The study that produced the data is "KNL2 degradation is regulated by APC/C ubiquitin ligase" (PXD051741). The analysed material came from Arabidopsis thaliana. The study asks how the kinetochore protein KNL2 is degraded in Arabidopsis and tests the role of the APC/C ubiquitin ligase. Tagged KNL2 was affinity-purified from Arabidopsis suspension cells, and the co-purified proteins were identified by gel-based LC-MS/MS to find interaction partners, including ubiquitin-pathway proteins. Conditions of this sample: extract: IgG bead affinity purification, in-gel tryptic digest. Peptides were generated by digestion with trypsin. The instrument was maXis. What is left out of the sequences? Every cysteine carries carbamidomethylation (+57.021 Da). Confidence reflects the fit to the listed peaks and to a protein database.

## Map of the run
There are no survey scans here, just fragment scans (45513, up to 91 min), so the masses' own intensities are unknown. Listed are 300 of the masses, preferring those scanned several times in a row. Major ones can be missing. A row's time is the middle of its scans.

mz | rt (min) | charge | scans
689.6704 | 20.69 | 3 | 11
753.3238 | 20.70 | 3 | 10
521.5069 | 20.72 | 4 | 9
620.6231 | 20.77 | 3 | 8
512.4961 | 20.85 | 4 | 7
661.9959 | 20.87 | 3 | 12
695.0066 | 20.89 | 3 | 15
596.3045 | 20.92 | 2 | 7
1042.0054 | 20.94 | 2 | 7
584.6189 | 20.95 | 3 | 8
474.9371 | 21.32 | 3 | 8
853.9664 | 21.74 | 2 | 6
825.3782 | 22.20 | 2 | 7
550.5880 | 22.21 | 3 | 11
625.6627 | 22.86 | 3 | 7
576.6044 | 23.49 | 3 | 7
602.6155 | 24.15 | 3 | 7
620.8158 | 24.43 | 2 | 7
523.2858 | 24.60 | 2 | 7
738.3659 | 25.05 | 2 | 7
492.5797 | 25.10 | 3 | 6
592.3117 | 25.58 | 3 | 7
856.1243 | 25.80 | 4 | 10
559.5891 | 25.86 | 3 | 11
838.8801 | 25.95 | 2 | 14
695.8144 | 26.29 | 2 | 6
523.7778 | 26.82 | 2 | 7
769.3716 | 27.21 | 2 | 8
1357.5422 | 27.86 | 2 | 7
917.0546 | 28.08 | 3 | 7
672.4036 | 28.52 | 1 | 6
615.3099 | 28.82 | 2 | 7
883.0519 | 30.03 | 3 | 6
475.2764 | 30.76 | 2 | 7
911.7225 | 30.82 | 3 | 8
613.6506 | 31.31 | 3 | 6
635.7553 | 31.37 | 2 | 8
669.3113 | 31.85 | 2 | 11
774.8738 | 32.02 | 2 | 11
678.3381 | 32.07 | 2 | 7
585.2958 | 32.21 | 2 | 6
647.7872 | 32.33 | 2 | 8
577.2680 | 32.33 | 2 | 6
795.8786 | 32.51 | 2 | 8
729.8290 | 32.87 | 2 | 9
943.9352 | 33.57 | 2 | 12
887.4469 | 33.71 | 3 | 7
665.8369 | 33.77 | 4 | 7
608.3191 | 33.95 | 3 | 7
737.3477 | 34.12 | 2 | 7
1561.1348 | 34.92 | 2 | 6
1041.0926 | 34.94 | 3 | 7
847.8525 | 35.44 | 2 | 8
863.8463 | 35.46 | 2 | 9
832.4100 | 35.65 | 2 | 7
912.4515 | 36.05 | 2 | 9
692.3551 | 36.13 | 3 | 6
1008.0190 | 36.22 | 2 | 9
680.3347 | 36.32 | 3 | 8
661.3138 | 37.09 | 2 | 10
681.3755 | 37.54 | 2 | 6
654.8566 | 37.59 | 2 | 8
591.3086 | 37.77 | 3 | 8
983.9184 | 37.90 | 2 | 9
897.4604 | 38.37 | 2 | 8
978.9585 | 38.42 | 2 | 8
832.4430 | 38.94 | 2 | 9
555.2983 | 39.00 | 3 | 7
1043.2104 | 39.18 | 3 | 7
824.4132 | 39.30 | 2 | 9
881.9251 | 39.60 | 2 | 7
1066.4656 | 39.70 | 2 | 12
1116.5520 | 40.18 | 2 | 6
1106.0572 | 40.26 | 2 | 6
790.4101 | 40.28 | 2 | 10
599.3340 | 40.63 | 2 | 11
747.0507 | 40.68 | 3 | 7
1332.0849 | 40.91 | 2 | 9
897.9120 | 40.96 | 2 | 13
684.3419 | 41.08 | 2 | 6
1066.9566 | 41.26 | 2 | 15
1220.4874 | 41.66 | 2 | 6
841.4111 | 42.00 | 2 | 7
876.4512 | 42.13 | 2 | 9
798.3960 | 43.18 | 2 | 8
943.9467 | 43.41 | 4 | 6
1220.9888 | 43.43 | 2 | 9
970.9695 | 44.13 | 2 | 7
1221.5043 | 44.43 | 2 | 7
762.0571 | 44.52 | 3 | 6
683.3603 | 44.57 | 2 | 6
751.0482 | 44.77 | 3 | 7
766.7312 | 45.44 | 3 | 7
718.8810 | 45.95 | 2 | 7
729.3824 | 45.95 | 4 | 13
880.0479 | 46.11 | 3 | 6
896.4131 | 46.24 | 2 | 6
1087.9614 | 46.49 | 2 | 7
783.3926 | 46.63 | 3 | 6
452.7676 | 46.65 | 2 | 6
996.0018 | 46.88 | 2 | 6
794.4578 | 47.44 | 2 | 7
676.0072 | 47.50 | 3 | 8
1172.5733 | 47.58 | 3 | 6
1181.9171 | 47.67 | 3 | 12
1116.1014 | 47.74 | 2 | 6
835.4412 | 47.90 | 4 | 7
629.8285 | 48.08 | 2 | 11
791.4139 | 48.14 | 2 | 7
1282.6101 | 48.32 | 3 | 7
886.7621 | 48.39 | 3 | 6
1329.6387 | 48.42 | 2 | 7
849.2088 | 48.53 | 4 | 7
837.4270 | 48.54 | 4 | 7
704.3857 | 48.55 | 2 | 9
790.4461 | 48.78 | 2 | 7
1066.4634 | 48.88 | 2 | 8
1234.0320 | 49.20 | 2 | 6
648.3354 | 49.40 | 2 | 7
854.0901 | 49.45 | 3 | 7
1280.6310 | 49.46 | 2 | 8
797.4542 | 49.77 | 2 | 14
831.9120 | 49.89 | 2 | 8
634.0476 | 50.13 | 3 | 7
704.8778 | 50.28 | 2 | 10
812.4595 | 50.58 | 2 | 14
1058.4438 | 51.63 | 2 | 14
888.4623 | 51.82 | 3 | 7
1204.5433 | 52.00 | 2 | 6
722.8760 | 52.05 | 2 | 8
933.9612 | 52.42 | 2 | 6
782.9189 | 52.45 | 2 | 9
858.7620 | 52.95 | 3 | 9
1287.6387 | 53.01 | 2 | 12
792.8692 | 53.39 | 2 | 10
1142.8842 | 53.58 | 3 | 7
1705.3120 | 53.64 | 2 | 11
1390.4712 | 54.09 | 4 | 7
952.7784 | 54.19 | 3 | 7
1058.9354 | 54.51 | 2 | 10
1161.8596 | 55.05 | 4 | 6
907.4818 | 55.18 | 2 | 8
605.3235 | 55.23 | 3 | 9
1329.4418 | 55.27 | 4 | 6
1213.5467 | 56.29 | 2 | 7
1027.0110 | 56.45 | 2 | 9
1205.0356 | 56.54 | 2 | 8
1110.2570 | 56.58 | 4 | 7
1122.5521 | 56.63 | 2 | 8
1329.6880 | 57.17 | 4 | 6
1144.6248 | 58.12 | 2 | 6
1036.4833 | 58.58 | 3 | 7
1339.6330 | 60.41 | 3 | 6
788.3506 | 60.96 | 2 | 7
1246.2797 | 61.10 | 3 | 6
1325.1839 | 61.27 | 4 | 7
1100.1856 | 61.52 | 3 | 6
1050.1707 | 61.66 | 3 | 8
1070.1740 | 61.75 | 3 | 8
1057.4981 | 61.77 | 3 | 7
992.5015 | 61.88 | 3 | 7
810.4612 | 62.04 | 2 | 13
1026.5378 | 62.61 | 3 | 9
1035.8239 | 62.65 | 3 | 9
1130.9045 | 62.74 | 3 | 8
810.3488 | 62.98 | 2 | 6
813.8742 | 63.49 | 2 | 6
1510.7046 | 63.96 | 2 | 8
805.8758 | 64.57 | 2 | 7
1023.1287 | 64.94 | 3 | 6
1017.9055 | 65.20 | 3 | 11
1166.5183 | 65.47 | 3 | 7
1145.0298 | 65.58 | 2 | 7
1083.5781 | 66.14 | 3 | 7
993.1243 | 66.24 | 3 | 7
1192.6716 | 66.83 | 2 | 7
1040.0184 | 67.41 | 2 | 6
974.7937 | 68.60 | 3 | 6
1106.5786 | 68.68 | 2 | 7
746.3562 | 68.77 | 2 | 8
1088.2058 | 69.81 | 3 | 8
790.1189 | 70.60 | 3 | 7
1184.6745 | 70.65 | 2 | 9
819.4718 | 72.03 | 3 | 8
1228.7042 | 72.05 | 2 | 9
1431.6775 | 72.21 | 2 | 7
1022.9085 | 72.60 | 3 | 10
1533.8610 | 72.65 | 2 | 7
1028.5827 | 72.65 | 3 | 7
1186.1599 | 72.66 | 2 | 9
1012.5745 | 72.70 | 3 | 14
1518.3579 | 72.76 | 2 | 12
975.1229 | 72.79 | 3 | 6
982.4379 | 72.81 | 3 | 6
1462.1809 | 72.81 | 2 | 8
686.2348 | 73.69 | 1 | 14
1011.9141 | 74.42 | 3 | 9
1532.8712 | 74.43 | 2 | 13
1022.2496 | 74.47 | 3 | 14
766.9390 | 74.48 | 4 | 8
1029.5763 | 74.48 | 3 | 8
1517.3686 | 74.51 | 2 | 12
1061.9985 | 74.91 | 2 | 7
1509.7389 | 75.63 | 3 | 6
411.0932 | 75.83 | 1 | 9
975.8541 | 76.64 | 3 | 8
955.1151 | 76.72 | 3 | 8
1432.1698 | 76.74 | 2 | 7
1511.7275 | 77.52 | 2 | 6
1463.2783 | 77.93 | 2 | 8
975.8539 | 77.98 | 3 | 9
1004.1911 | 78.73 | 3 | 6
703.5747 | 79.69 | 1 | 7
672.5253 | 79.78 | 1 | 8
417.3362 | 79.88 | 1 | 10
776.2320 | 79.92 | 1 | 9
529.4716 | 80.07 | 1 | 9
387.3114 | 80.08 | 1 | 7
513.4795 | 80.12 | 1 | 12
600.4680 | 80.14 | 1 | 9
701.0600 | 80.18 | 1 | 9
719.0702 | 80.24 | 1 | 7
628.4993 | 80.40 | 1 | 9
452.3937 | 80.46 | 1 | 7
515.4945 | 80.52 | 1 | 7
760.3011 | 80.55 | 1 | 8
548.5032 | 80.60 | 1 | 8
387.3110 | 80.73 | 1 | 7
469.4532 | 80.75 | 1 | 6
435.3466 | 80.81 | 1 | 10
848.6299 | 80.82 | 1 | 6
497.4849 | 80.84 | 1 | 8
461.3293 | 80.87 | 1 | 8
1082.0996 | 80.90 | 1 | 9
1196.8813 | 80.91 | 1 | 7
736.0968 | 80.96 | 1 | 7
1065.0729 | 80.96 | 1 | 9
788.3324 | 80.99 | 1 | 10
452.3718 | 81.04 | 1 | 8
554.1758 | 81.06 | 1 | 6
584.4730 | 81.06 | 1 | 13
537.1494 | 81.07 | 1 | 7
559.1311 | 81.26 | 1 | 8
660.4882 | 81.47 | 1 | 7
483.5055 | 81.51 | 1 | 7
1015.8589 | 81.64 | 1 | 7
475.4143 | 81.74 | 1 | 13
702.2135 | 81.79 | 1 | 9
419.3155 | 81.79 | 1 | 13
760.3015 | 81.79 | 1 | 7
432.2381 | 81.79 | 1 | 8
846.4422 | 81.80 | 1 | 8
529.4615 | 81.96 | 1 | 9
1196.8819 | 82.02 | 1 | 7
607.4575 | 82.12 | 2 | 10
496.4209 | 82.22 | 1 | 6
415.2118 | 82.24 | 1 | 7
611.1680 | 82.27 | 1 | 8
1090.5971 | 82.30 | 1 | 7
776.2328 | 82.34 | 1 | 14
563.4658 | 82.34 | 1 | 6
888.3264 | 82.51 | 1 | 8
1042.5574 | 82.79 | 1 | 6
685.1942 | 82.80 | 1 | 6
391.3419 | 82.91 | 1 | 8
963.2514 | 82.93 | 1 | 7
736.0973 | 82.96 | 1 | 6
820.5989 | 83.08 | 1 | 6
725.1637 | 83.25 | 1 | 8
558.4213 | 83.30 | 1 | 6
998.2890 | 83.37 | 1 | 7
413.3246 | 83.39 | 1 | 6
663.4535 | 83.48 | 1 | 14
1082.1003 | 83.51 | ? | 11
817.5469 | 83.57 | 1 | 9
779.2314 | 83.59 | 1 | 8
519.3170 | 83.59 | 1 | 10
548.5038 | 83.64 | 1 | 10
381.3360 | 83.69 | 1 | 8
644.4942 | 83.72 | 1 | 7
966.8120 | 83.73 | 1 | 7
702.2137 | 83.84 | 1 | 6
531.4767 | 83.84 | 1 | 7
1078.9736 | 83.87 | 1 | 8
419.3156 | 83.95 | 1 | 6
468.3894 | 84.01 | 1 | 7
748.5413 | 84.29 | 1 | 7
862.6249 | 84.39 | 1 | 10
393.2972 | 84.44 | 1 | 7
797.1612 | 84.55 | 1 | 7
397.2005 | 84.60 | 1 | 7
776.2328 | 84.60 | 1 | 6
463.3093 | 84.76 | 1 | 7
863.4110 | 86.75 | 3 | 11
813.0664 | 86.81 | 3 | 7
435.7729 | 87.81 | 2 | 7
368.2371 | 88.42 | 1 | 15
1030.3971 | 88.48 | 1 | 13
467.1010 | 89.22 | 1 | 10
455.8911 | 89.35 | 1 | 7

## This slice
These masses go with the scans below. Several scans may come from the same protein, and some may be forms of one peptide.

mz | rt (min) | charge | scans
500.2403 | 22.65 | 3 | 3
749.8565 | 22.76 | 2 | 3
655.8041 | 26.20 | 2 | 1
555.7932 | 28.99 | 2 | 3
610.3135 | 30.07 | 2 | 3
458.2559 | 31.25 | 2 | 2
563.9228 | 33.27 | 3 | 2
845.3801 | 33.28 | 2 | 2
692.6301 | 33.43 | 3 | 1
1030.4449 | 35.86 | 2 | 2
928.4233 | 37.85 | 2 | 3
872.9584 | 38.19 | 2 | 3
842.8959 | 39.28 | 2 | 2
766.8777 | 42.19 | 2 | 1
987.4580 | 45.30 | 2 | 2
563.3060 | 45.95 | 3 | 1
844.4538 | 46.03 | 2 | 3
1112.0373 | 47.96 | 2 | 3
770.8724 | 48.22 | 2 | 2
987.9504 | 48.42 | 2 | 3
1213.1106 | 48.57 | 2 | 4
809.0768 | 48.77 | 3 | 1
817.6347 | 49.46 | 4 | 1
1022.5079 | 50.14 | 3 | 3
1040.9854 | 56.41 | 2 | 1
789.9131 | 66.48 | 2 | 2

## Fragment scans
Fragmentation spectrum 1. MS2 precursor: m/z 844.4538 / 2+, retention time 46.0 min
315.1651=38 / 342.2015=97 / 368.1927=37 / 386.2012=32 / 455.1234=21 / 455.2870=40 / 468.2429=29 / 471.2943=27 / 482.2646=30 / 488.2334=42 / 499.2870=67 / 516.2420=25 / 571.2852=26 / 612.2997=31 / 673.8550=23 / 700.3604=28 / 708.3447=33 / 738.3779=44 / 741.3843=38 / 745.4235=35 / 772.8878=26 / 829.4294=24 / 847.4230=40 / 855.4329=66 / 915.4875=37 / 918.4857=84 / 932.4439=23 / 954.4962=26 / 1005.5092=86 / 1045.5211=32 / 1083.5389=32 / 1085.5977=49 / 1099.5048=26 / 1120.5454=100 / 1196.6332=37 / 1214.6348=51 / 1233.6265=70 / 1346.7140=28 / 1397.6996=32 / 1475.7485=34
Suggested sequence: LVELLDSPLHNYFK, 0.99
Annotation:
b3+ 342.20
b4+ 455.29
y4+ 571.29
y11++ 673.86
y5+ 708.34
y12++ 738.38
y7+ 918.49
y8+ 1005.51
y9+ 1120.55
b11-NH3+ 1214.63
y10+ 1233.63
y11+ 1346.71
y12+ 1475.75
Probably co-isolated: ALSNINSLGLFSNIEVNPRPDEK (3+, m/z 843.11): b4+ 386.20, y4+ 488.23, b5+ 499.29, b7+ 700.36, y6+ 741.38, y7+ 855.43, y8+ 954.50, y9+ 1083.54, y12+ 1397.70

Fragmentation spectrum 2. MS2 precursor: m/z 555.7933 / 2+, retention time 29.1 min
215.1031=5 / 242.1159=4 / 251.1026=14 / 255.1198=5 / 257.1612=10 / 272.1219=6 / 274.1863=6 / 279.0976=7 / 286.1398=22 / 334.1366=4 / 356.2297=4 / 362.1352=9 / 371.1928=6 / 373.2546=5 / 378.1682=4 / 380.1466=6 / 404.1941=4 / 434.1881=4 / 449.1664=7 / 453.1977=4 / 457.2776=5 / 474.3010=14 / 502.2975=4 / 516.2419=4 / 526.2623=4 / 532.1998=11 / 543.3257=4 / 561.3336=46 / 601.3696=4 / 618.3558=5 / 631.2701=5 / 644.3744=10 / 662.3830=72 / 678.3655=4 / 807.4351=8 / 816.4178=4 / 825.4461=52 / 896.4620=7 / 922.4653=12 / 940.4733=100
Suggested sequence: AVDYTSTVVR, 0.99
Annotation:
int. VD 215.10
int. DY-CO 251.10
y2-NH3+ 257.16
y2+ 274.19
int. DY 279.10
b3+ 286.14
y3-NH3+ 356.23
int. DYT-H2O 362.14
y3+ 373.25
int. VDY 378.17
int. DYT 380.15
int. YTST 453.20
y4-NH3+ 457.28
y4+ 474.30
y5-H2O+ 543.33
y5+ 561.33
y6-H2O+ 644.37
y6+ 662.38
y7-H2O+ 807.44
y7+ 825.45
y8-H2O+ 922.47
y8+ 940.47

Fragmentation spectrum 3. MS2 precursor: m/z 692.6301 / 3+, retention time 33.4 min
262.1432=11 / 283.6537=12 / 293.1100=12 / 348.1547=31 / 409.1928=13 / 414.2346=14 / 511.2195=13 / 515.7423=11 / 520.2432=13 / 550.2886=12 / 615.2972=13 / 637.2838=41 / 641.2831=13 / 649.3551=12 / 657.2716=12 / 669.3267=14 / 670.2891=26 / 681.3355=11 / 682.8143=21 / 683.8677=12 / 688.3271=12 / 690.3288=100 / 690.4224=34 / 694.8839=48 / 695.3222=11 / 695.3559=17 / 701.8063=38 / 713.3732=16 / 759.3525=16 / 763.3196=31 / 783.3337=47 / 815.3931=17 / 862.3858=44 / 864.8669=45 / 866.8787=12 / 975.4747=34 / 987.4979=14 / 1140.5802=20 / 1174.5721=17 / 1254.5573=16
Suggested sequence: AFEYYEGDDNLHVNSM[Oxidation]R, 0.90
Annotation:
b3+ 348.15
y3+ 409.19
b4+ 511.22
y11++ 637.28
y6-CH4SO+ 695.36
y12++ 701.81
y6+ 759.35
y13++ 783.33
y14++ 864.87

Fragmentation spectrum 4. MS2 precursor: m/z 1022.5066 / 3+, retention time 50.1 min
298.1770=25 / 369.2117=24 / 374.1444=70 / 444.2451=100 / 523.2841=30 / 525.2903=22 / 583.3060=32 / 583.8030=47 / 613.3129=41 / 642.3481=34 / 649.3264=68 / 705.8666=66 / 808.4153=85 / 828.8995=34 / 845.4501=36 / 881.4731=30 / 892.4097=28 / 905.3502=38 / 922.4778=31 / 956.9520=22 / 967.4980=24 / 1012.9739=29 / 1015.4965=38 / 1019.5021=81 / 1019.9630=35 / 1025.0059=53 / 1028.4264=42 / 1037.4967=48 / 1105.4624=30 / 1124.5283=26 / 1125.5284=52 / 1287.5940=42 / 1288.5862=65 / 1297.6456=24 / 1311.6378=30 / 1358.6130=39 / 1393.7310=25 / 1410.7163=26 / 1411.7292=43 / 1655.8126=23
Suggested sequence: TTLQPTPAAAVDMLPTVAYSDNPSTSFAAK, 0.90
Annotation:
b3-H2O+ 298.18
int. PTVA 369.21
b4+ 444.25
y5+ 523.28
b6+ 642.35
y8+ 808.42
b9+ 881.47
y9+ 922.48
y10+ 1037.50
y11+ 1124.53
y12+ 1287.59
y12+ isotope 1288.59
b13+ 1297.65
y26++ 1311.64
y13+ 1358.61
b14-NH3+ 1393.73
b14+ 1410.72
b14+ isotope 1411.73
y16+ 1655.81

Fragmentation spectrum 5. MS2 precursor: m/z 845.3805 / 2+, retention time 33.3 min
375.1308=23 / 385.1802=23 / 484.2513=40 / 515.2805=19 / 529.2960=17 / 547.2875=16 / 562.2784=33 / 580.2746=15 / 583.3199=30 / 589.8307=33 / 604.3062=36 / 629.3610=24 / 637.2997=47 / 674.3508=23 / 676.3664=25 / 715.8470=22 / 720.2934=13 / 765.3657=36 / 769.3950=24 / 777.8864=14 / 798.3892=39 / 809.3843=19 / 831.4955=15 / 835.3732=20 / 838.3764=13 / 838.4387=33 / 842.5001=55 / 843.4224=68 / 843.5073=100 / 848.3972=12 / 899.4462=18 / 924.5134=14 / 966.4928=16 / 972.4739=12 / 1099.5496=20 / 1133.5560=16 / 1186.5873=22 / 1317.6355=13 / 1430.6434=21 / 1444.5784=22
Suggested sequence: CVDESSLTGHGWDVK, 0.99
Annotation:
b3+ 375.13
y4+ 547.29
y5+ 604.31
y14++ 765.37
y7+ 798.39
y8+ 899.45
y10+ 1099.55
y11+ 1186.59
y13+ 1430.64
b13+ 1444.58

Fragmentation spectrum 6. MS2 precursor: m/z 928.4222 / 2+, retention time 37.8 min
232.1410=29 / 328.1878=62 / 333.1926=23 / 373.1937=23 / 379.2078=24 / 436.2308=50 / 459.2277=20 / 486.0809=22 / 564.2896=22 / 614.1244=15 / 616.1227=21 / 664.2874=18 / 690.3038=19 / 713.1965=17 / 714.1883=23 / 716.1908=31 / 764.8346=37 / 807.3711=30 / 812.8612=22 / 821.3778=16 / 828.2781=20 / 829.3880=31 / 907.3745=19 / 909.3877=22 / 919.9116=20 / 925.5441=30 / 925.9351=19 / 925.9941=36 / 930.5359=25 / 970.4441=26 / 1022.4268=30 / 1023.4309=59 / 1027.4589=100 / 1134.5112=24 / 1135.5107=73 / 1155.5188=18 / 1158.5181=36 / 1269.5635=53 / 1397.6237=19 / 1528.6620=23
Suggested sequence: DVLMQNQGYNEQGFGR, 0.99
Annotation:
y2+ 232.14
b3+ 328.19
int. LMQ 373.19
y3+ 379.21
y4+ 436.23
b4+ 459.23
y5+ 564.29
y12-H2O++ 690.30
y13++ 764.83
y7+ 807.37
y14-NH3++ 812.86
y14++ 821.38
b7+ 829.39
precursor-NH3++ 919.91
y8+ 970.44
y9+ 1027.46
y10+ 1155.52
y11+ 1269.56
y12+ 1397.62
y13+ 1528.66

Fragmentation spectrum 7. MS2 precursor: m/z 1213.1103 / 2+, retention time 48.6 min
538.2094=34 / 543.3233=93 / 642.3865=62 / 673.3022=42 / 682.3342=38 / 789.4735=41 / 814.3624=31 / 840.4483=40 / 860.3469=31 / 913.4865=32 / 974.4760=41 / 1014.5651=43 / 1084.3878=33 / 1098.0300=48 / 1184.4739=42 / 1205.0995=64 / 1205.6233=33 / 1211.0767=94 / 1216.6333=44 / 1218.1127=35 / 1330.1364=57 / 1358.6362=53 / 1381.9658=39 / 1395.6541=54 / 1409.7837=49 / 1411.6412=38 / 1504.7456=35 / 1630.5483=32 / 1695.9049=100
Suggested sequence: QPDNFQPSEASPIPGAFVPGLTR, 0.60
Annotation:
y5+ 543.32
y6+ 642.39
y7+ 789.47
y10+ 1014.57
b11-NH3+ 1184.47
b13+ 1411.64
y17+ 1695.90

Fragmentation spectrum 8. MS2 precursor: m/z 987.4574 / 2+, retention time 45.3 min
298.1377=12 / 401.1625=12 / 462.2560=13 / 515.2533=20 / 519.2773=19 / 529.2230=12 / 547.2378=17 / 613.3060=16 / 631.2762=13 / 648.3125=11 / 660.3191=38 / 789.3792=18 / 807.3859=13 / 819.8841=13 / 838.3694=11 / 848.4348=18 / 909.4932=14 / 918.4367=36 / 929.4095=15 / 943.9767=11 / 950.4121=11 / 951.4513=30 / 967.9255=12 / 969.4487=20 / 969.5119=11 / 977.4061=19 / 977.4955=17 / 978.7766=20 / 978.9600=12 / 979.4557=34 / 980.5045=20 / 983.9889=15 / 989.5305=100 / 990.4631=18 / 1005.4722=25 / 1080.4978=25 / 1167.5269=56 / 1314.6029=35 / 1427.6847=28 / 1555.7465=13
Suggested sequence: DTTTQLFSENNGFGSIDK, 0.90
Annotation:
b4-H2O+ 401.16
y4+ 462.26
y5+ 519.28
b5-H2O+ 529.22
b5+ 547.24
b6+ 660.32
b7-H2O+ 789.38
b7+ 807.39
y15-H2O++ 819.88
y9+ 951.45
y10+ 1080.50
y11+ 1167.53
y12+ 1314.60
y13+ 1427.68
y14+ 1555.75

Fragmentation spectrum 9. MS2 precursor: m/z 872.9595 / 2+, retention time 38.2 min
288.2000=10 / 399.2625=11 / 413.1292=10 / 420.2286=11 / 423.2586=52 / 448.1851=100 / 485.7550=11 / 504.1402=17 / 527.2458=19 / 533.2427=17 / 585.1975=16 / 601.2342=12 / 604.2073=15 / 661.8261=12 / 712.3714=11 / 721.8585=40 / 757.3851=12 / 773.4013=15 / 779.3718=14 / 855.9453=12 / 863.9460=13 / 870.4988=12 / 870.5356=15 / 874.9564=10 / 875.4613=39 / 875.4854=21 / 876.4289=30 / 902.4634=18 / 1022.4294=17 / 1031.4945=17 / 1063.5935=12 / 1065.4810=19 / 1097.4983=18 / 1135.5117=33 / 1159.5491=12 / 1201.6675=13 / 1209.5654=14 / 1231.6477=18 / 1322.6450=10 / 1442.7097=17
Suggested sequence: SLQSEHEDAVLIYLK, 0.60
Annotation:
y3+ 423.26
b5-H2O+ 527.25
b12++ 661.83
precursor-H2O++ 863.95
y9+ 1063.59
b11+ 1209.57
b12+ 1322.65

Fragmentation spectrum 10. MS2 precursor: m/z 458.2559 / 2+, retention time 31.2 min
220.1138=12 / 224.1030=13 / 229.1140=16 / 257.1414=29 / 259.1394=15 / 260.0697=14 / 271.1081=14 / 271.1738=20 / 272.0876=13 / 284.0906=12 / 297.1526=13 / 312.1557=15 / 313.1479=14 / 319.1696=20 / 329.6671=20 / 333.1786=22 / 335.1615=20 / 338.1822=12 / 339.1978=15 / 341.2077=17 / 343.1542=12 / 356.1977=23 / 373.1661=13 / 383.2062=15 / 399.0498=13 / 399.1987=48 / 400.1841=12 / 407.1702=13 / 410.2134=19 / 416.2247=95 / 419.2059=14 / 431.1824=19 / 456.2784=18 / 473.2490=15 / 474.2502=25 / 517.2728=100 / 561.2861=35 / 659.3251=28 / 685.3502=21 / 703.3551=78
Suggested sequence: VLWTPSGR, 0.75
Annotation:
y5++ 259.14
y3+ 319.17
y4-NH3+ 399.20
y4+ 416.22
y5+ 517.27
y6+ 703.36

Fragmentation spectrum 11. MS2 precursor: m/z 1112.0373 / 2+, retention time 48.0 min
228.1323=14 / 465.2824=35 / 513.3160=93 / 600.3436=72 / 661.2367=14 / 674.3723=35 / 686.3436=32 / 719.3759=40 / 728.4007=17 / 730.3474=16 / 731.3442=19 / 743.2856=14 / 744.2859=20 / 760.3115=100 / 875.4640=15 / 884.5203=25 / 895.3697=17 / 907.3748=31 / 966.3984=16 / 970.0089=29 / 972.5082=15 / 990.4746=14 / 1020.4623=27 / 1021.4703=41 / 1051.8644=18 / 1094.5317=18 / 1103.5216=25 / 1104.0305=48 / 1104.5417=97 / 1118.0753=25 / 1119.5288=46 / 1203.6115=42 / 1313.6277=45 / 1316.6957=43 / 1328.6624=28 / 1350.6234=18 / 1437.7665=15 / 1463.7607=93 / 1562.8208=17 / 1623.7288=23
Suggested sequence: SSEDQNVFIVNDFQSPLQR, 0.99
Annotation:
y4+ 513.32
y5+ 600.34
b6+ 661.24
y6+ 728.40
b7-NH3+ 743.29
b7+ 760.31
y7+ 875.46
b8+ 907.37
b9+ 1020.46
precursor-NH3++ 1103.52
precursor-NH3++ isotope 1104.03
y9+ 1104.54
b10+ 1119.53
y10+ 1203.61
y11+ 1316.70
y12+ 1463.76
y13+ 1562.82
b14+ 1623.73

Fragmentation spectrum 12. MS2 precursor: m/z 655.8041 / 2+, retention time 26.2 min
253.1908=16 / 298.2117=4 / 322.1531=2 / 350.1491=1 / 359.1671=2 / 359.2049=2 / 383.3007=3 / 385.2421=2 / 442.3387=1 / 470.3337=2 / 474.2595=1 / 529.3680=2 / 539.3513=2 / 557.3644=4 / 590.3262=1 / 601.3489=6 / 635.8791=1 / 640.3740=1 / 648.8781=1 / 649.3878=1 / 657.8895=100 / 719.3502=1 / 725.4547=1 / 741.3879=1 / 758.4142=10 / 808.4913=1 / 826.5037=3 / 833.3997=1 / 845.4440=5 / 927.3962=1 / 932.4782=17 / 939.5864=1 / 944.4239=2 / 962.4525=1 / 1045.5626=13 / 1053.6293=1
Suggested sequence: YWQNNMNNVK, 0.90
Annotation:
a2+ 322.15
b2+ 350.15
y4+ 474.26
y6+ 719.35
y7+ 833.40
y8-NH3+ 944.42

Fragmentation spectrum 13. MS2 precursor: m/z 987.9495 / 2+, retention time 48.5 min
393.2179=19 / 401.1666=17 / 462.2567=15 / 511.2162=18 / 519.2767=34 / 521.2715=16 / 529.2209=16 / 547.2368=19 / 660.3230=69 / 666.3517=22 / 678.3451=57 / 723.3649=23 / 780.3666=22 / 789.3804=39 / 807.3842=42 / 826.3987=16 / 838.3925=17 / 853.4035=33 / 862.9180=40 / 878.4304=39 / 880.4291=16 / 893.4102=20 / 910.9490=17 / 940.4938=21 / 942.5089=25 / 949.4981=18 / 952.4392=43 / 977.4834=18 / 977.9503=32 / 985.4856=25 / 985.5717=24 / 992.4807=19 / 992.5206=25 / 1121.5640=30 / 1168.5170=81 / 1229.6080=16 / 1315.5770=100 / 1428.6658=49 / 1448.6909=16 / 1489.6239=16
Relative to scan 8, this peptide measures about 0.98 Da heavier. Shared peaks include scan 8's b5+, b6+, b7+, y4+ and y5+. Shifted by that mass: scan 8's y9+ to 952.44, y11+ to 1168.52, y12+ to 1315.58, y13+ to 1428.67.
Suggested sequence: DTTTQLFSENN[Deamidated]GFGSIDK, 0.98
Annotation:
b4-H2O+ 401.17
y4+ 462.26
y5+ 519.28
b5-H2O+ 529.22
b5+ 547.24
b6+ 660.32
y6+ 666.35
y7+ 723.36
b7-H2O+ 789.38
b7+ 807.38
y8+ 838.39
y9+ 952.44
y11+ 1168.52
y12+ 1315.58
y13+ 1428.67

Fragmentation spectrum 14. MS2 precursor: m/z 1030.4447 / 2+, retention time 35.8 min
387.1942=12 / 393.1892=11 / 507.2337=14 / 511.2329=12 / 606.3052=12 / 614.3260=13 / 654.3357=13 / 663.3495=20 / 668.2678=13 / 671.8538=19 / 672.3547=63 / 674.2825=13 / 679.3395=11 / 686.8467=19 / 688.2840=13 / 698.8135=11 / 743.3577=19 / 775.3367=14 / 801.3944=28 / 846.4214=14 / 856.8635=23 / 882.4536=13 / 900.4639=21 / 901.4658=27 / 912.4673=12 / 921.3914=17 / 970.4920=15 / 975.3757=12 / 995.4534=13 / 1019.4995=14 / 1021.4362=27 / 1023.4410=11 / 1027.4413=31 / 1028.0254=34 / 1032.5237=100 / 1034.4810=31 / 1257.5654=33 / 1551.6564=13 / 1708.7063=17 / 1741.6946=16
Relative to scan 3, the neutral mass is about 15.99 Da lighter. Moved by the same mass, divided by the ion's charge: scan 3's y3+ to 393.19, y6+ to 743.36, y13++ to 775.34, y14++ to 856.86.
Suggested sequence: AFEYYEGDDNLHVNSMR, 0.99
Annotation:
y3+ 393.19
y4+ 507.23
y5+ 606.31
b5+ 674.28
y6+ 743.36
y13++ 775.34
y14++ 856.86
y15++ 921.39
y8+ 970.49
b8+ 975.38
precursor-H2O++ 1021.44
y11+ 1257.57

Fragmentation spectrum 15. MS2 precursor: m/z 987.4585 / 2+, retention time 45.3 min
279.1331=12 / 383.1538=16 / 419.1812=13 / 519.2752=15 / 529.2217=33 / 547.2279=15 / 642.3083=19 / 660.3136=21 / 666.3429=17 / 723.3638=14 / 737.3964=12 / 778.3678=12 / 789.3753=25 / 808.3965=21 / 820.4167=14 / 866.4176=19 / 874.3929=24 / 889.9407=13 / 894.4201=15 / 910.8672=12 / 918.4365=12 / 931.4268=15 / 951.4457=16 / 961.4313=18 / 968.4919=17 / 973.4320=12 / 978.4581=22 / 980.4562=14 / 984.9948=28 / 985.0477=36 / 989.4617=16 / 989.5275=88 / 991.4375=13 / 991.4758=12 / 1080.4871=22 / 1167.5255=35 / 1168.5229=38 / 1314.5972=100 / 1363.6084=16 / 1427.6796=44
The same precursor as scan 8 and at about the same time. The peaks in common include scan 8's b5+, b6+, y5+, y9+, y10+, y11+, y12+ and y13+.
Suggested sequence: DTTTQLFSENNGFGSIDK, 0.99
Annotation:
b4+ 419.18
y5+ 519.28
b5-H2O+ 529.22
b5+ 547.23
b6-H2O+ 642.31
b6+ 660.31
y6+ 666.34
y7+ 723.36
y14++ 778.37
b7-H2O+ 789.38
a8+ 866.42
b8+ 894.42
y9+ 951.45
precursor-H2O++ 978.46
y10+ 1080.49
y11+ 1167.53
y11+ isotope 1168.52
y12+ 1314.60
y13+ 1427.68

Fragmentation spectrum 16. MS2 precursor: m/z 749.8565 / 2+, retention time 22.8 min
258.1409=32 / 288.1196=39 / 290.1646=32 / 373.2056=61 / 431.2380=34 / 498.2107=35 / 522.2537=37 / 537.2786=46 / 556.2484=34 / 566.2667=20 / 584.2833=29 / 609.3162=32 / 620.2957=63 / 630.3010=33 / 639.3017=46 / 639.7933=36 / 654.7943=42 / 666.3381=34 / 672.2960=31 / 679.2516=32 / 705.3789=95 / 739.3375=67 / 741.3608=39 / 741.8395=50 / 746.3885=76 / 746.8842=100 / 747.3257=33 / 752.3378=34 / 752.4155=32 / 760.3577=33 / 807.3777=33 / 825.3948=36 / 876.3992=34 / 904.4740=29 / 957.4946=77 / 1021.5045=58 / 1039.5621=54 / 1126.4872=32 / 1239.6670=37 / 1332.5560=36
Suggested sequence: WNNQPVHSYPEK, 0.90
Annotation:
y2-H2O+ 258.14
y3+ 373.21
b6+ 739.34
y6+ 760.36
b7+ 876.40
b9+ 1126.49

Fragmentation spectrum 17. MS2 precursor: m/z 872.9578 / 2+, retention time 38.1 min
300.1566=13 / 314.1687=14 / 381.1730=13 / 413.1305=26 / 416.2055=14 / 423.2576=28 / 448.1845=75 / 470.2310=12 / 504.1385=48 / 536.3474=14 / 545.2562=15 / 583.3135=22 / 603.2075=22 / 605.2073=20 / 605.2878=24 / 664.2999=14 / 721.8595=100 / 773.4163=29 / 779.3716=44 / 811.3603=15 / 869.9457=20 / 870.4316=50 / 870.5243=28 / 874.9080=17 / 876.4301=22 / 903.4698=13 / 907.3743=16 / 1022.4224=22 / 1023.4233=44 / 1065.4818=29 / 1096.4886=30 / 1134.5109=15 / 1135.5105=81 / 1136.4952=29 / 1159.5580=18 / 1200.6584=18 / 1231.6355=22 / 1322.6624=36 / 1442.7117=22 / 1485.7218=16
Suggested sequence: SLQSEHEDAVLIYLK, 0.90
Annotation:
y3+ 423.26
y4+ 536.35
b5+ 545.26
b11++ 605.29
b6-H2O+ 664.30
b7+ 811.36
b10+ 1096.49
y10+ 1200.66
b12+ 1322.66
b13+ 1485.72

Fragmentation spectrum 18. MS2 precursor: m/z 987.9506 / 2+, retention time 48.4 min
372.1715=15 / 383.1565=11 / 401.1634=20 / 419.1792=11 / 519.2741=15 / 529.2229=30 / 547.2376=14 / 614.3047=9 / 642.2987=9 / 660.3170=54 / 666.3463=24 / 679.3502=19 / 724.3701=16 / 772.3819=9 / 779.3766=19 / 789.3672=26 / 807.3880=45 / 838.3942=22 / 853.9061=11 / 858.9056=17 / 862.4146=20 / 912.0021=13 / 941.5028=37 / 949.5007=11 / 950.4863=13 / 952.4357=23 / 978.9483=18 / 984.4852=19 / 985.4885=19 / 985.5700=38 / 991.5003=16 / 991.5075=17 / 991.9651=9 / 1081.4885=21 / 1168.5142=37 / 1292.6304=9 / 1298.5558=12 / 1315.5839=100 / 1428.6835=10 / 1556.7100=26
The same precursor as scan 13 and at about the same time. Shared peaks include scan 13's b7+, y5+, y6+, y8+, y9+, y11+, y12+ and y13+.
Suggested sequence: DTTTQLFSENN[Deamidated]GFGSIDK, 0.95
Annotation:
b4-H2O+ 401.16
b4+ 419.18
y5+ 519.27
b5-H2O+ 529.22
b5+ 547.24
b6+ 660.32
y6+ 666.35
b7-H2O+ 789.37
b7+ 807.39
y8+ 838.39
y9+ 952.44
precursor-H2O++ 978.95
y10+ 1081.49
y11+ 1168.51
y12-NH3+ 1298.56
y12+ 1315.58
y13+ 1428.68
y14+ 1556.71

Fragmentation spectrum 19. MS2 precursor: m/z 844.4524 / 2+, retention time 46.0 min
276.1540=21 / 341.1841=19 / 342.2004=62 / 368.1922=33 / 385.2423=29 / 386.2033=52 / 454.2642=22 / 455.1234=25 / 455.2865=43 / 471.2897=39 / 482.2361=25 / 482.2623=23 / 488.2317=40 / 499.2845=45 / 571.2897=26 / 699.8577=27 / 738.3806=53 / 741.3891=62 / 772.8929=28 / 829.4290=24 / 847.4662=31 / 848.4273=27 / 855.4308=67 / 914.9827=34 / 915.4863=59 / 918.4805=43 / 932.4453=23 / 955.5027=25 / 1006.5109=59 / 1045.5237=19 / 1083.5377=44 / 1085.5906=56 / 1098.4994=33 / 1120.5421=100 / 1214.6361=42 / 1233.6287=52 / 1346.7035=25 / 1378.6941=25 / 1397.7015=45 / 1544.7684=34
The same precursor as scan 1 and at about the same time. Shared peaks include scan 1's b3+, b4+, y4+, y7+, y9+, y10+, y11+ and y12++.
Suggested sequence: LVELLDSPLHNYFK, 0.90
Annotation:
b3+ 342.20
b4+ 455.29
y4+ 571.29
y12++ 738.38
y7+ 918.48
y9+ 1120.54
b11-NH3+ 1214.64
y10+ 1233.63
y11+ 1346.70
Probably co-isolated: ALSNINSLGLFSNIEVNPRPDEK (3+, m/z 843.11): y2+ 276.15, b4+ 386.20, y4+ 488.23, b5+ 499.28, y6+ 741.39, y7+ 855.43, y9+ 1083.54, y12+ 1397.70, y13+ 1544.77

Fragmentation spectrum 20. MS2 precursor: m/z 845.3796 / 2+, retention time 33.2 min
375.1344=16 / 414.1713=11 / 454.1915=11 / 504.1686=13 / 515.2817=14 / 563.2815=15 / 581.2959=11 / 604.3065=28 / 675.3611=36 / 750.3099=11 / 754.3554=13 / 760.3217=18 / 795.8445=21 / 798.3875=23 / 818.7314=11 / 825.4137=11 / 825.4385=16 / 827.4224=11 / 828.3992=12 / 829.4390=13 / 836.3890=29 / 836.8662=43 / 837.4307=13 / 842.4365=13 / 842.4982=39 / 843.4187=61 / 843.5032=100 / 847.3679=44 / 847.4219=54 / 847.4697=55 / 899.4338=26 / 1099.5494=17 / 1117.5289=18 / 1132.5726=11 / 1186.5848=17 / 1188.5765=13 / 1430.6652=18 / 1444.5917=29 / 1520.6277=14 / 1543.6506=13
Same precursor as scan 5 and at about the same time. Recurring here: scan 5's b3+, b13+, y5+, y7+, y8+, y10+, y11+ and y13+.
Suggested sequence: CVDESSLTGHGWDVK, 0.99
Annotation:
b3+ 375.13
b4+ 504.17
y5+ 604.31
y7+ 798.39
precursor-H2O++ 836.39
precursor-NH3++ 836.87
y8+ 899.43
y10+ 1099.55
y11+ 1186.58
y13+ 1430.67
b13+ 1444.59
b14+ 1543.65

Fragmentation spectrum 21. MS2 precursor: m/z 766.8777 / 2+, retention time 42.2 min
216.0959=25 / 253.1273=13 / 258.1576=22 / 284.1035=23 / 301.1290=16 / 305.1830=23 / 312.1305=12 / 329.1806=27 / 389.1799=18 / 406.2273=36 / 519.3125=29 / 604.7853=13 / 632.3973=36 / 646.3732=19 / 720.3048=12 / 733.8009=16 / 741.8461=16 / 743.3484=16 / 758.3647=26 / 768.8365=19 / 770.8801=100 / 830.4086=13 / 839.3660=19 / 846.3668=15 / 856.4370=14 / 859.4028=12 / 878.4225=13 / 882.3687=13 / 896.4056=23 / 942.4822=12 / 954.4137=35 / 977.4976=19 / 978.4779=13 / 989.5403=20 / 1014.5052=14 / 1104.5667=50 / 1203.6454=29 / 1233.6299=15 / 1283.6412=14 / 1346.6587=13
Suggested sequence: WNQN[Deamidated]GNWLLTASK, 0.99
Annotation:
b2-NH3+ 284.10
b2+ 301.13
y3+ 305.18
y4+ 406.23
y5+ 519.31
y6+ 632.40
precursor-NH3++ 758.36
y9+ 989.54
y10+ 1104.57
y12+ 1346.66

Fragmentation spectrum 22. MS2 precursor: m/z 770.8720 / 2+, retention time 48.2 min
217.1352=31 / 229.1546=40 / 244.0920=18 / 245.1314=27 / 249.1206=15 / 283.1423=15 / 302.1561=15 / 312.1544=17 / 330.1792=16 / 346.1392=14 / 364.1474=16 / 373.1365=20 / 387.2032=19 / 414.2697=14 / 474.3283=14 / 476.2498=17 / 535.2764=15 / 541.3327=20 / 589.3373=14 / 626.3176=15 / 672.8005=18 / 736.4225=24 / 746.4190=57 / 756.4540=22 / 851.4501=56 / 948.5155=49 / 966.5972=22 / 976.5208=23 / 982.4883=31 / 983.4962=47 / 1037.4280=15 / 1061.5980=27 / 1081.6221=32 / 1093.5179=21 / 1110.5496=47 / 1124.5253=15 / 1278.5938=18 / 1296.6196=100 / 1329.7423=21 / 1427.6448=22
Suggested sequence: IMGEQMDFDTLLK, 0.99
Annotation:
a2+ 217.14
b2+ 245.13
b3+ 302.16
int. FDT-H2O 346.14
int. FDT 364.15
y4+ 474.33
y6+ 736.42
y7+ 851.45
y8+ 982.49
y9-NH3+ 1093.52
y9+ 1110.55
y11-H2O+ 1278.59
y11+ 1296.62
y12+ 1427.64
Probably co-isolated: LVFTDPIQTLAPVK (2+, m/z 771.45): y4+ 414.27, y9+ 966.60, y10+ 1081.62, y12+ 1329.74

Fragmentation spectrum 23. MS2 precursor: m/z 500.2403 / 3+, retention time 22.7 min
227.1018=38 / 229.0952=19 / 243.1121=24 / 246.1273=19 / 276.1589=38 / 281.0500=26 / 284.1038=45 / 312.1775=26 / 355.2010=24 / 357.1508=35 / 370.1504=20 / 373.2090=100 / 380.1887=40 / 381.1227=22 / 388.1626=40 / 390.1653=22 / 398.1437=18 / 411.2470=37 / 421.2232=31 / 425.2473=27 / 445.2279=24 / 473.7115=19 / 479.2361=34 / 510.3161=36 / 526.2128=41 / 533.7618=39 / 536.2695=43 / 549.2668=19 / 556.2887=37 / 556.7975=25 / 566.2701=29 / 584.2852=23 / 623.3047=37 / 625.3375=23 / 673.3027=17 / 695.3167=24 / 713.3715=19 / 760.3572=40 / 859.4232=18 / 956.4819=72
Suggested sequence: WNNQPVHSYPEK, 0.99
Annotation:
int. PE 227.10
y2+ 276.16
b2-NH3+ 284.10
y3-H2O+ 355.20
int. NNQ 357.15
int. HSY-H2O 370.15
y3+ 373.21
int. HSY 388.16
int. YPE 390.17
b3-NH3+ 398.14
b8-NH3++ 473.71
b4-NH3+ 526.21
y9-H2O++ 533.76
y4+ 536.27
int. PVHSY 584.29
y5+ 623.30
y6+ 760.36
y7+ 859.42
y8+ 956.48

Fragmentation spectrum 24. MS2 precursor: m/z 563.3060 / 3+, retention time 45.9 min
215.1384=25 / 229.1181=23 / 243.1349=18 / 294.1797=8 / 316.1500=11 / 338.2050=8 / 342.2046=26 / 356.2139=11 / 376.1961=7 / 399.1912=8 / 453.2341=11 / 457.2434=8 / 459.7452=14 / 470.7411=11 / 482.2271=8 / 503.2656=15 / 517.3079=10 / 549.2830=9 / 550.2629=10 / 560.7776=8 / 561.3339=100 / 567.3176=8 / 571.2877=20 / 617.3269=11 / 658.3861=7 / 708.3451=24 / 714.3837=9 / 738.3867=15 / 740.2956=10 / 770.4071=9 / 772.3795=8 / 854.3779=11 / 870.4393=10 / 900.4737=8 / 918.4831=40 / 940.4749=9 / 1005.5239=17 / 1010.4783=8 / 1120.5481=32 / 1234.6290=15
The same neutral mass as scan 1, in a different charge state and at about the same time. Shared peaks include that scan's b3+, y4+, y5+, y7+, y8+, y9+ and y12++.
Suggested sequence: LVELLDSPLHNYFK, 0.99
Annotation:
y2+ 294.18
int. LDS 316.15
b3+ 342.20
y3+ 457.24
y7++ 459.75
y8++ 503.27
y9++ 560.78
y4+ 571.29
y10++ 617.33
y5+ 708.35
y12++ 738.39
int. PLHNYF 772.38
y7+ 918.48
y8+ 1005.52
y9+ 1120.55

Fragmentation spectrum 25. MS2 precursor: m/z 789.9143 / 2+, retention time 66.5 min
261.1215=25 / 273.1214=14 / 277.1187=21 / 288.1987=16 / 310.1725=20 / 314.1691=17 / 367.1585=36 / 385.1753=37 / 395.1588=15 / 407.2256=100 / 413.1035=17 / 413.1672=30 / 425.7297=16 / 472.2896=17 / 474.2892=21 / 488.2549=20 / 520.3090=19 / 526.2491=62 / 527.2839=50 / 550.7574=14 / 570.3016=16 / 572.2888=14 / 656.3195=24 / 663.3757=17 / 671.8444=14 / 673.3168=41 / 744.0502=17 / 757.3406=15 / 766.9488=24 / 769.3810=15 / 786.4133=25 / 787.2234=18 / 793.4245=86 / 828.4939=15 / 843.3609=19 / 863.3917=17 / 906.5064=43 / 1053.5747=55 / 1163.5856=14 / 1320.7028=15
Suggested sequence: [Gln->pyro-Glu]-QDSVLFLSWIPYK, 0.99
Annotation:
int. PY 261.12
y2+ 310.17
b4-H2O+ 395.16
y3+ 407.23
b4+ 413.17
y4+ 520.31
b5+ 526.25
y8++ 527.28
b6+ 673.32
b7-NH3+ 769.38
b7+ 786.41
y6+ 793.42
y7+ 906.51
y8+ 1053.57

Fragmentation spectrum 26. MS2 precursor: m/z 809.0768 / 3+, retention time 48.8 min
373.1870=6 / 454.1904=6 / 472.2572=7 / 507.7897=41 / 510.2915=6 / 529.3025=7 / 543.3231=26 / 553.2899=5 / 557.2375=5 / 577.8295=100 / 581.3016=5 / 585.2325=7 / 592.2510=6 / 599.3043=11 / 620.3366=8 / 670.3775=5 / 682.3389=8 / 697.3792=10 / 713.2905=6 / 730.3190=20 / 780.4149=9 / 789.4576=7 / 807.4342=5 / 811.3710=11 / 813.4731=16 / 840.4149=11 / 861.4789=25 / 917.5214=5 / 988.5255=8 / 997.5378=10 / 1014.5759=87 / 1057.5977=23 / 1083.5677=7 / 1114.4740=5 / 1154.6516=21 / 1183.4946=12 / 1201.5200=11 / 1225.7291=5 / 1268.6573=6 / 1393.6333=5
Suggested sequence: QPDNFQPSEASPIPGAFVPGLTR, 0.90
Annotation:
int. FQP 373.19
int. PGAFV 472.26
y10++ 507.79
y5+ 543.32
b5-NH3+ 585.23
b6-NH3+ 713.29
b6+ 730.32
y7+ 789.46
y9+ 917.52
y10-NH3+ 997.54
y10+ 1014.58
b10+ 1114.47
b11-H2O+ 1183.49
b11+ 1201.52
b13-H2O+ 1393.63
Probably co-isolated: QVSLPTATLDGPSPPVGALSSALSR (3+, m/z 807.77): y6+ 620.34, y9+ 861.48, y11+ 1057.60, b11+ 1083.57, y12+ 1154.65

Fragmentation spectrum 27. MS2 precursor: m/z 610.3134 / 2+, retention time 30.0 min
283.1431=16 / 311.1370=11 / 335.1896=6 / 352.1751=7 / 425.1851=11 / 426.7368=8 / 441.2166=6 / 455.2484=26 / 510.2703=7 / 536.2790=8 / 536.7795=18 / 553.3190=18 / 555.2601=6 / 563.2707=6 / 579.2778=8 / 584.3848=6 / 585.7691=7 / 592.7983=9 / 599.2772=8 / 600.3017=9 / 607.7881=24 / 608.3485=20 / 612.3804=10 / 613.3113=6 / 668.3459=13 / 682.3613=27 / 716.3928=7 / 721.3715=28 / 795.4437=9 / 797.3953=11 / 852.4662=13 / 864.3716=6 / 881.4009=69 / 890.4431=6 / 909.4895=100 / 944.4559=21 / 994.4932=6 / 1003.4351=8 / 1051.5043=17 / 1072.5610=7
Suggested sequence: FYGGIEHQLR, 0.99
Annotation:
a2+ 283.14
b2+ 311.14
b4+ 425.19
y7++ 426.74
y8++ 455.25
y9++ 536.78
y4+ 553.32
y5+ 682.36
y6+ 795.44
y7+ 852.47
y8+ 909.49
y9+ 1072.56

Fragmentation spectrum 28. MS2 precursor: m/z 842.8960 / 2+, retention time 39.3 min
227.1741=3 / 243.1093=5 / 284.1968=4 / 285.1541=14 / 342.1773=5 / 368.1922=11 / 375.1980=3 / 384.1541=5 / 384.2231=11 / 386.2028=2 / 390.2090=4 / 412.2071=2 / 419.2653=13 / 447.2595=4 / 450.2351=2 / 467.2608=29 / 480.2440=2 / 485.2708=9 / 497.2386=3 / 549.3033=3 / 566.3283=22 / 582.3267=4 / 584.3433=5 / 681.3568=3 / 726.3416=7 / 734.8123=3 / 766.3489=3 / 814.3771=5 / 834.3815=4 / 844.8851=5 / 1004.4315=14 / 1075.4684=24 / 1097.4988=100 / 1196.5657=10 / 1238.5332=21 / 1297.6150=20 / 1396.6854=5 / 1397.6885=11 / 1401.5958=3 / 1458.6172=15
Suggested sequence: LLGYYAYDSTYAER, 0.99
Annotation:
b2+ 227.17
b3+ 284.20
y3+ 375.20
int. GYY 384.15
a4+ 419.27
b4+ 447.26
int. LGYY 497.24
b6+ 681.36
y6+ 726.34
precursor-NH3++ 834.38
y8+ 1004.43
y9+ 1075.47
y10+ 1238.53
y11+ 1401.60
y12+ 1458.62

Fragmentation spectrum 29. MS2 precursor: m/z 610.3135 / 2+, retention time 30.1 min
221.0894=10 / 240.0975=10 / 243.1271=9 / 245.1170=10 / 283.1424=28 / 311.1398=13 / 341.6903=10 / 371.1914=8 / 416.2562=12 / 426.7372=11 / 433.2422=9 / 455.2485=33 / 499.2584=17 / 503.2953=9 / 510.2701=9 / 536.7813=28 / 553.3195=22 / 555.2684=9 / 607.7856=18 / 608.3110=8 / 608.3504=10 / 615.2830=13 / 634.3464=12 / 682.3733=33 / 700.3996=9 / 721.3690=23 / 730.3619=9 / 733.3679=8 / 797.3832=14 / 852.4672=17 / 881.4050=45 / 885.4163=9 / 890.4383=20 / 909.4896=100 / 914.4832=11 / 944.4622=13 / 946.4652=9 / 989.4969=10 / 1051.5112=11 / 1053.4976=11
The same precursor as scan 27 and at about the same time. The peaks in common include scan 27's b2+, y4+, y7+, y7++, y8+, y8++ and y9++.
Suggested sequence: FYGGIEHQLR, 0.99
Annotation:
a2+ 283.14
b2+ 311.14
y5++ 341.69
y3+ 416.26
y7++ 426.74
y8++ 455.25
y9++ 536.78
y4+ 553.32
y7+ 852.47
y8+ 909.49

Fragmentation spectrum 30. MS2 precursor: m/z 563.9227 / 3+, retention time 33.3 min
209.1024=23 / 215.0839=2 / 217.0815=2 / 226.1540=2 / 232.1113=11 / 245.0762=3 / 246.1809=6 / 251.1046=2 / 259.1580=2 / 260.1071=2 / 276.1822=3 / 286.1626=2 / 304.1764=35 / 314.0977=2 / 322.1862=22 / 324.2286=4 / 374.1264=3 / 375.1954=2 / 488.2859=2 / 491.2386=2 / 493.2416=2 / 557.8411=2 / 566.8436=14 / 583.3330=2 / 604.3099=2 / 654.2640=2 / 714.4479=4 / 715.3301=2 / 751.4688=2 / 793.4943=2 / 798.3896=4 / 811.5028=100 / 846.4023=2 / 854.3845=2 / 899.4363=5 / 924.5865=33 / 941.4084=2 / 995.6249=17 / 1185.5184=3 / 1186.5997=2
Same neutral mass as scan 5, at another charge and at about the same time. Shared peaks include that scan's y5+, y7+, y8+ and y11+.
Suggested sequence: CVDESSLTGHGWDVK, 0.90
Annotation:
a2+ 232.11
y2+ 246.18
b2+ 260.11
y5+ 604.31
y7+ 798.39
y8+ 899.44
y11+ 1186.60

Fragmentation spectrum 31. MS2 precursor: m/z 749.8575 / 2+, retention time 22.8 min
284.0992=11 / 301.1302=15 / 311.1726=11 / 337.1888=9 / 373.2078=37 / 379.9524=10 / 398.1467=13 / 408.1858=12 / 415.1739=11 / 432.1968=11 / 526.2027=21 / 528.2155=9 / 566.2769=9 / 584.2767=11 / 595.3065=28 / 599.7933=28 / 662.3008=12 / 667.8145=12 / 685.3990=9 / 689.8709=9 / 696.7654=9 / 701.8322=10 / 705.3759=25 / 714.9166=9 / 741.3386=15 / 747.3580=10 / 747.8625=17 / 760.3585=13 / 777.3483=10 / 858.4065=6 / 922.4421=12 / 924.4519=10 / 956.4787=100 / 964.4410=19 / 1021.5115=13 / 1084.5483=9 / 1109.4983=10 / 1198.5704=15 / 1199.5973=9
Same neutral mass as scan 23, in a different charge state and at about the same time. Recurring here: scan 23's y3+, y6+ and y8+.
Suggested sequence: WNNQPVHSYPEK, 0.90
Annotation:
b2-NH3+ 284.10
b2+ 301.13
y3+ 373.21
b3-NH3+ 398.15
b3+ 415.17
b4-NH3+ 526.20
int. PVHSY 584.28
y10++ 599.79
precursor-NH3++ 741.34
y6+ 760.36
b7-H2O+ 858.41
y8+ 956.48
y9+ 1084.55
b9-NH3+ 1109.50
y10+ 1198.57

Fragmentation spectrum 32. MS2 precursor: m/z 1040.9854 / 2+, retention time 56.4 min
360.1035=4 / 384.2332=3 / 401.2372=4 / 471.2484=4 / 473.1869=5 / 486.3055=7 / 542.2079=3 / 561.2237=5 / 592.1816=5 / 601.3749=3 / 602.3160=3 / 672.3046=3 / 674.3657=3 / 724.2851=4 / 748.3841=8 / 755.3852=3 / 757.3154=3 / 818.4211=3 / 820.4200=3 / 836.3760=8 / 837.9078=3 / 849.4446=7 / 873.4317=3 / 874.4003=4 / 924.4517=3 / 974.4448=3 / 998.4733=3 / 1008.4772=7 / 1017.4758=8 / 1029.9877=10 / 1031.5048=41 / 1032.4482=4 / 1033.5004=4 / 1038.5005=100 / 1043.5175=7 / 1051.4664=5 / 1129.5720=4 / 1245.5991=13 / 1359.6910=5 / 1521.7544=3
Suggested sequence: DDEISYIDVPADPLEFDK, 0.90
Annotation:
b3+ 360.10
b4+ 473.19
b5-H2O+ 542.21
y6+ 748.38
y9+ 1031.50
b9-H2O+ 1032.45
y11+ 1245.60
y13+ 1521.75

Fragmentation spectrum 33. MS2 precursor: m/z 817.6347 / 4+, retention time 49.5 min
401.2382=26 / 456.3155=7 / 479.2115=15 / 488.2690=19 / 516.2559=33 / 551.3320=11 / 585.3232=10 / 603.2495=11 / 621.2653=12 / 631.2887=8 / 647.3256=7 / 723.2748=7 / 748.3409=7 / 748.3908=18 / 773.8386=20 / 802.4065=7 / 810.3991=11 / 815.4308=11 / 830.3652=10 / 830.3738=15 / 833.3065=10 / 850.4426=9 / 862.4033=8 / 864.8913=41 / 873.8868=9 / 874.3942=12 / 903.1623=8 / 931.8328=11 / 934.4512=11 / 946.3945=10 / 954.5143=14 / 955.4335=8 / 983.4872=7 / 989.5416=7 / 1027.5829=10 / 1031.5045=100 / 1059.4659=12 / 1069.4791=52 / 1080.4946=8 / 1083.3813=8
Suggested sequence: HSYSENDLLKDDEISYIDVPADPLEFDK, 0.90
Annotation:
int. SYID 479.21
y9++ 516.26
y6+ 748.39
b13++ 773.84
b14++ 830.37
b7+ 833.31
b15-H2O++ 864.89
b15++ 873.89
b15++ isotope 874.39
y8+ 934.45
b8+ 946.39
b16++ 955.43
y17++ 983.49
y9+ 1031.50
b9+ 1059.47
b18++ 1069.48

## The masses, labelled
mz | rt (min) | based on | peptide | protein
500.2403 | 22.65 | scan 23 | WNNQPVHSYPEK | TBC1 domain family member 15 (F4KG91)
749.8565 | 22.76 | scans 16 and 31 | WNNQPVHSYPEK | TBC1 domain family member 15 (F4KG91)
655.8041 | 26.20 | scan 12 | YWQNNMNNVK | FY
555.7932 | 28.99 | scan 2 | AVDYTSTVVR | FY
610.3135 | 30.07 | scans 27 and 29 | FYGGIEHQLR | TBC1 domain family member 15 (F4KG91)
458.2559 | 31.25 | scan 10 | VLWTPSGR (uncertain) | FY, if the peptide is right
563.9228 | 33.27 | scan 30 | CVDESSLTGHGWDVK | FY
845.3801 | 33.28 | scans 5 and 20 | CVDESSLTGHGWDVK | FY
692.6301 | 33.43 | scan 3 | AFEYYEGDDNLHVNSM[Oxidation]R | TBC1 domain family member 15 (F4KG91)
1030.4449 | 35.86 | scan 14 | AFEYYEGDDNLHVNSMR | TBC1 domain family member 15 (F4KG91)
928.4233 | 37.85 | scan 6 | DVLMQNQGYNEQGFGR | FY
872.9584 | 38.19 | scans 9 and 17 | SLQSEHEDAVLIYLK | TBC1 domain family member 15 (F4KG91)
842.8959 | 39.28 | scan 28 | LLGYYAYDSTYAER | TBC1 domain family member 15 (F4KG91)
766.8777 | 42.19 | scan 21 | WNQN[Deamidated]GNWLLTASK | FY
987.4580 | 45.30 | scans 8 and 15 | DTTTQLFSENNGFGSIDK | TBC1 domain family member 15 (F4KG91)
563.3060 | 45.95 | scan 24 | LVELLDSPLHNYFK | TBC1 domain family member 15 (F4KG91)
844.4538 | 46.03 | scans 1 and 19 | LVELLDSPLHNYFK | TBC1 domain family member 15 (F4KG91)
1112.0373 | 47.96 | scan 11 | SSEDQNVFIVNDFQSPLQR | TBC1 domain family member 15 (F4KG91)
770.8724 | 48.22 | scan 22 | IMGEQMDFDTLLK | TBC1 domain family member 15 (F4KG91)
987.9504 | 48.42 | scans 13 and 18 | DTTTQLFSENN[Deamidated]GFGSIDK | TBC1 domain family member 15 (F4KG91)
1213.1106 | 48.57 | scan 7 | QPDNFQPSEASPIPGAFVPGLTR (uncertain) | FY, if the peptide is right
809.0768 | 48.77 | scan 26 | QPDNFQPSEASPIPGAFVPGLTR | FY
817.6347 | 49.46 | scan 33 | HSYSENDLLKDDEISYIDVPADPLEFDK | TBC1 domain family member 15 (F4KG91)
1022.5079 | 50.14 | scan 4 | TTLQPTPAAAVDMLPTVAYSDNPSTSFAAK | FY
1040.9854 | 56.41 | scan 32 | DDEISYIDVPADPLEFDK | TBC1 domain family member 15 (F4KG91)
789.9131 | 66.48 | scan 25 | [Gln->pyro-Glu]-QDSVLFLSWIPYK | TBC1 domain family member 15 (F4KG91)

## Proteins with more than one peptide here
- Scans 1, 3, 8, 11, 13, 14, 15, 16, 17, 18, 19, 22, 23, 24, 25, 27, 28, 29, 31, 32 and 33: 12 peptides of TBC1 domain family member 15 (At5g52580, F4KG91). These scans cover residues 37-51, 75-87, 164-182, 261-278, 280-291, 305-332, 388-397, 404-417, 466-482, 550-563 and 622-634 of its 690 residues. Scan 9 may belong here too.
- Scans 2, 4, 5, 6, 12, 20, 21, 26 and 30: 7 peptides of Flowering time control protein FY (FY, Q6NLV4). These scans cover residues 60-69, 84-113, 191-200, 239-253, 299-311 and 415-453 of its 647 residues. Scans 7 and 10 may belong here too.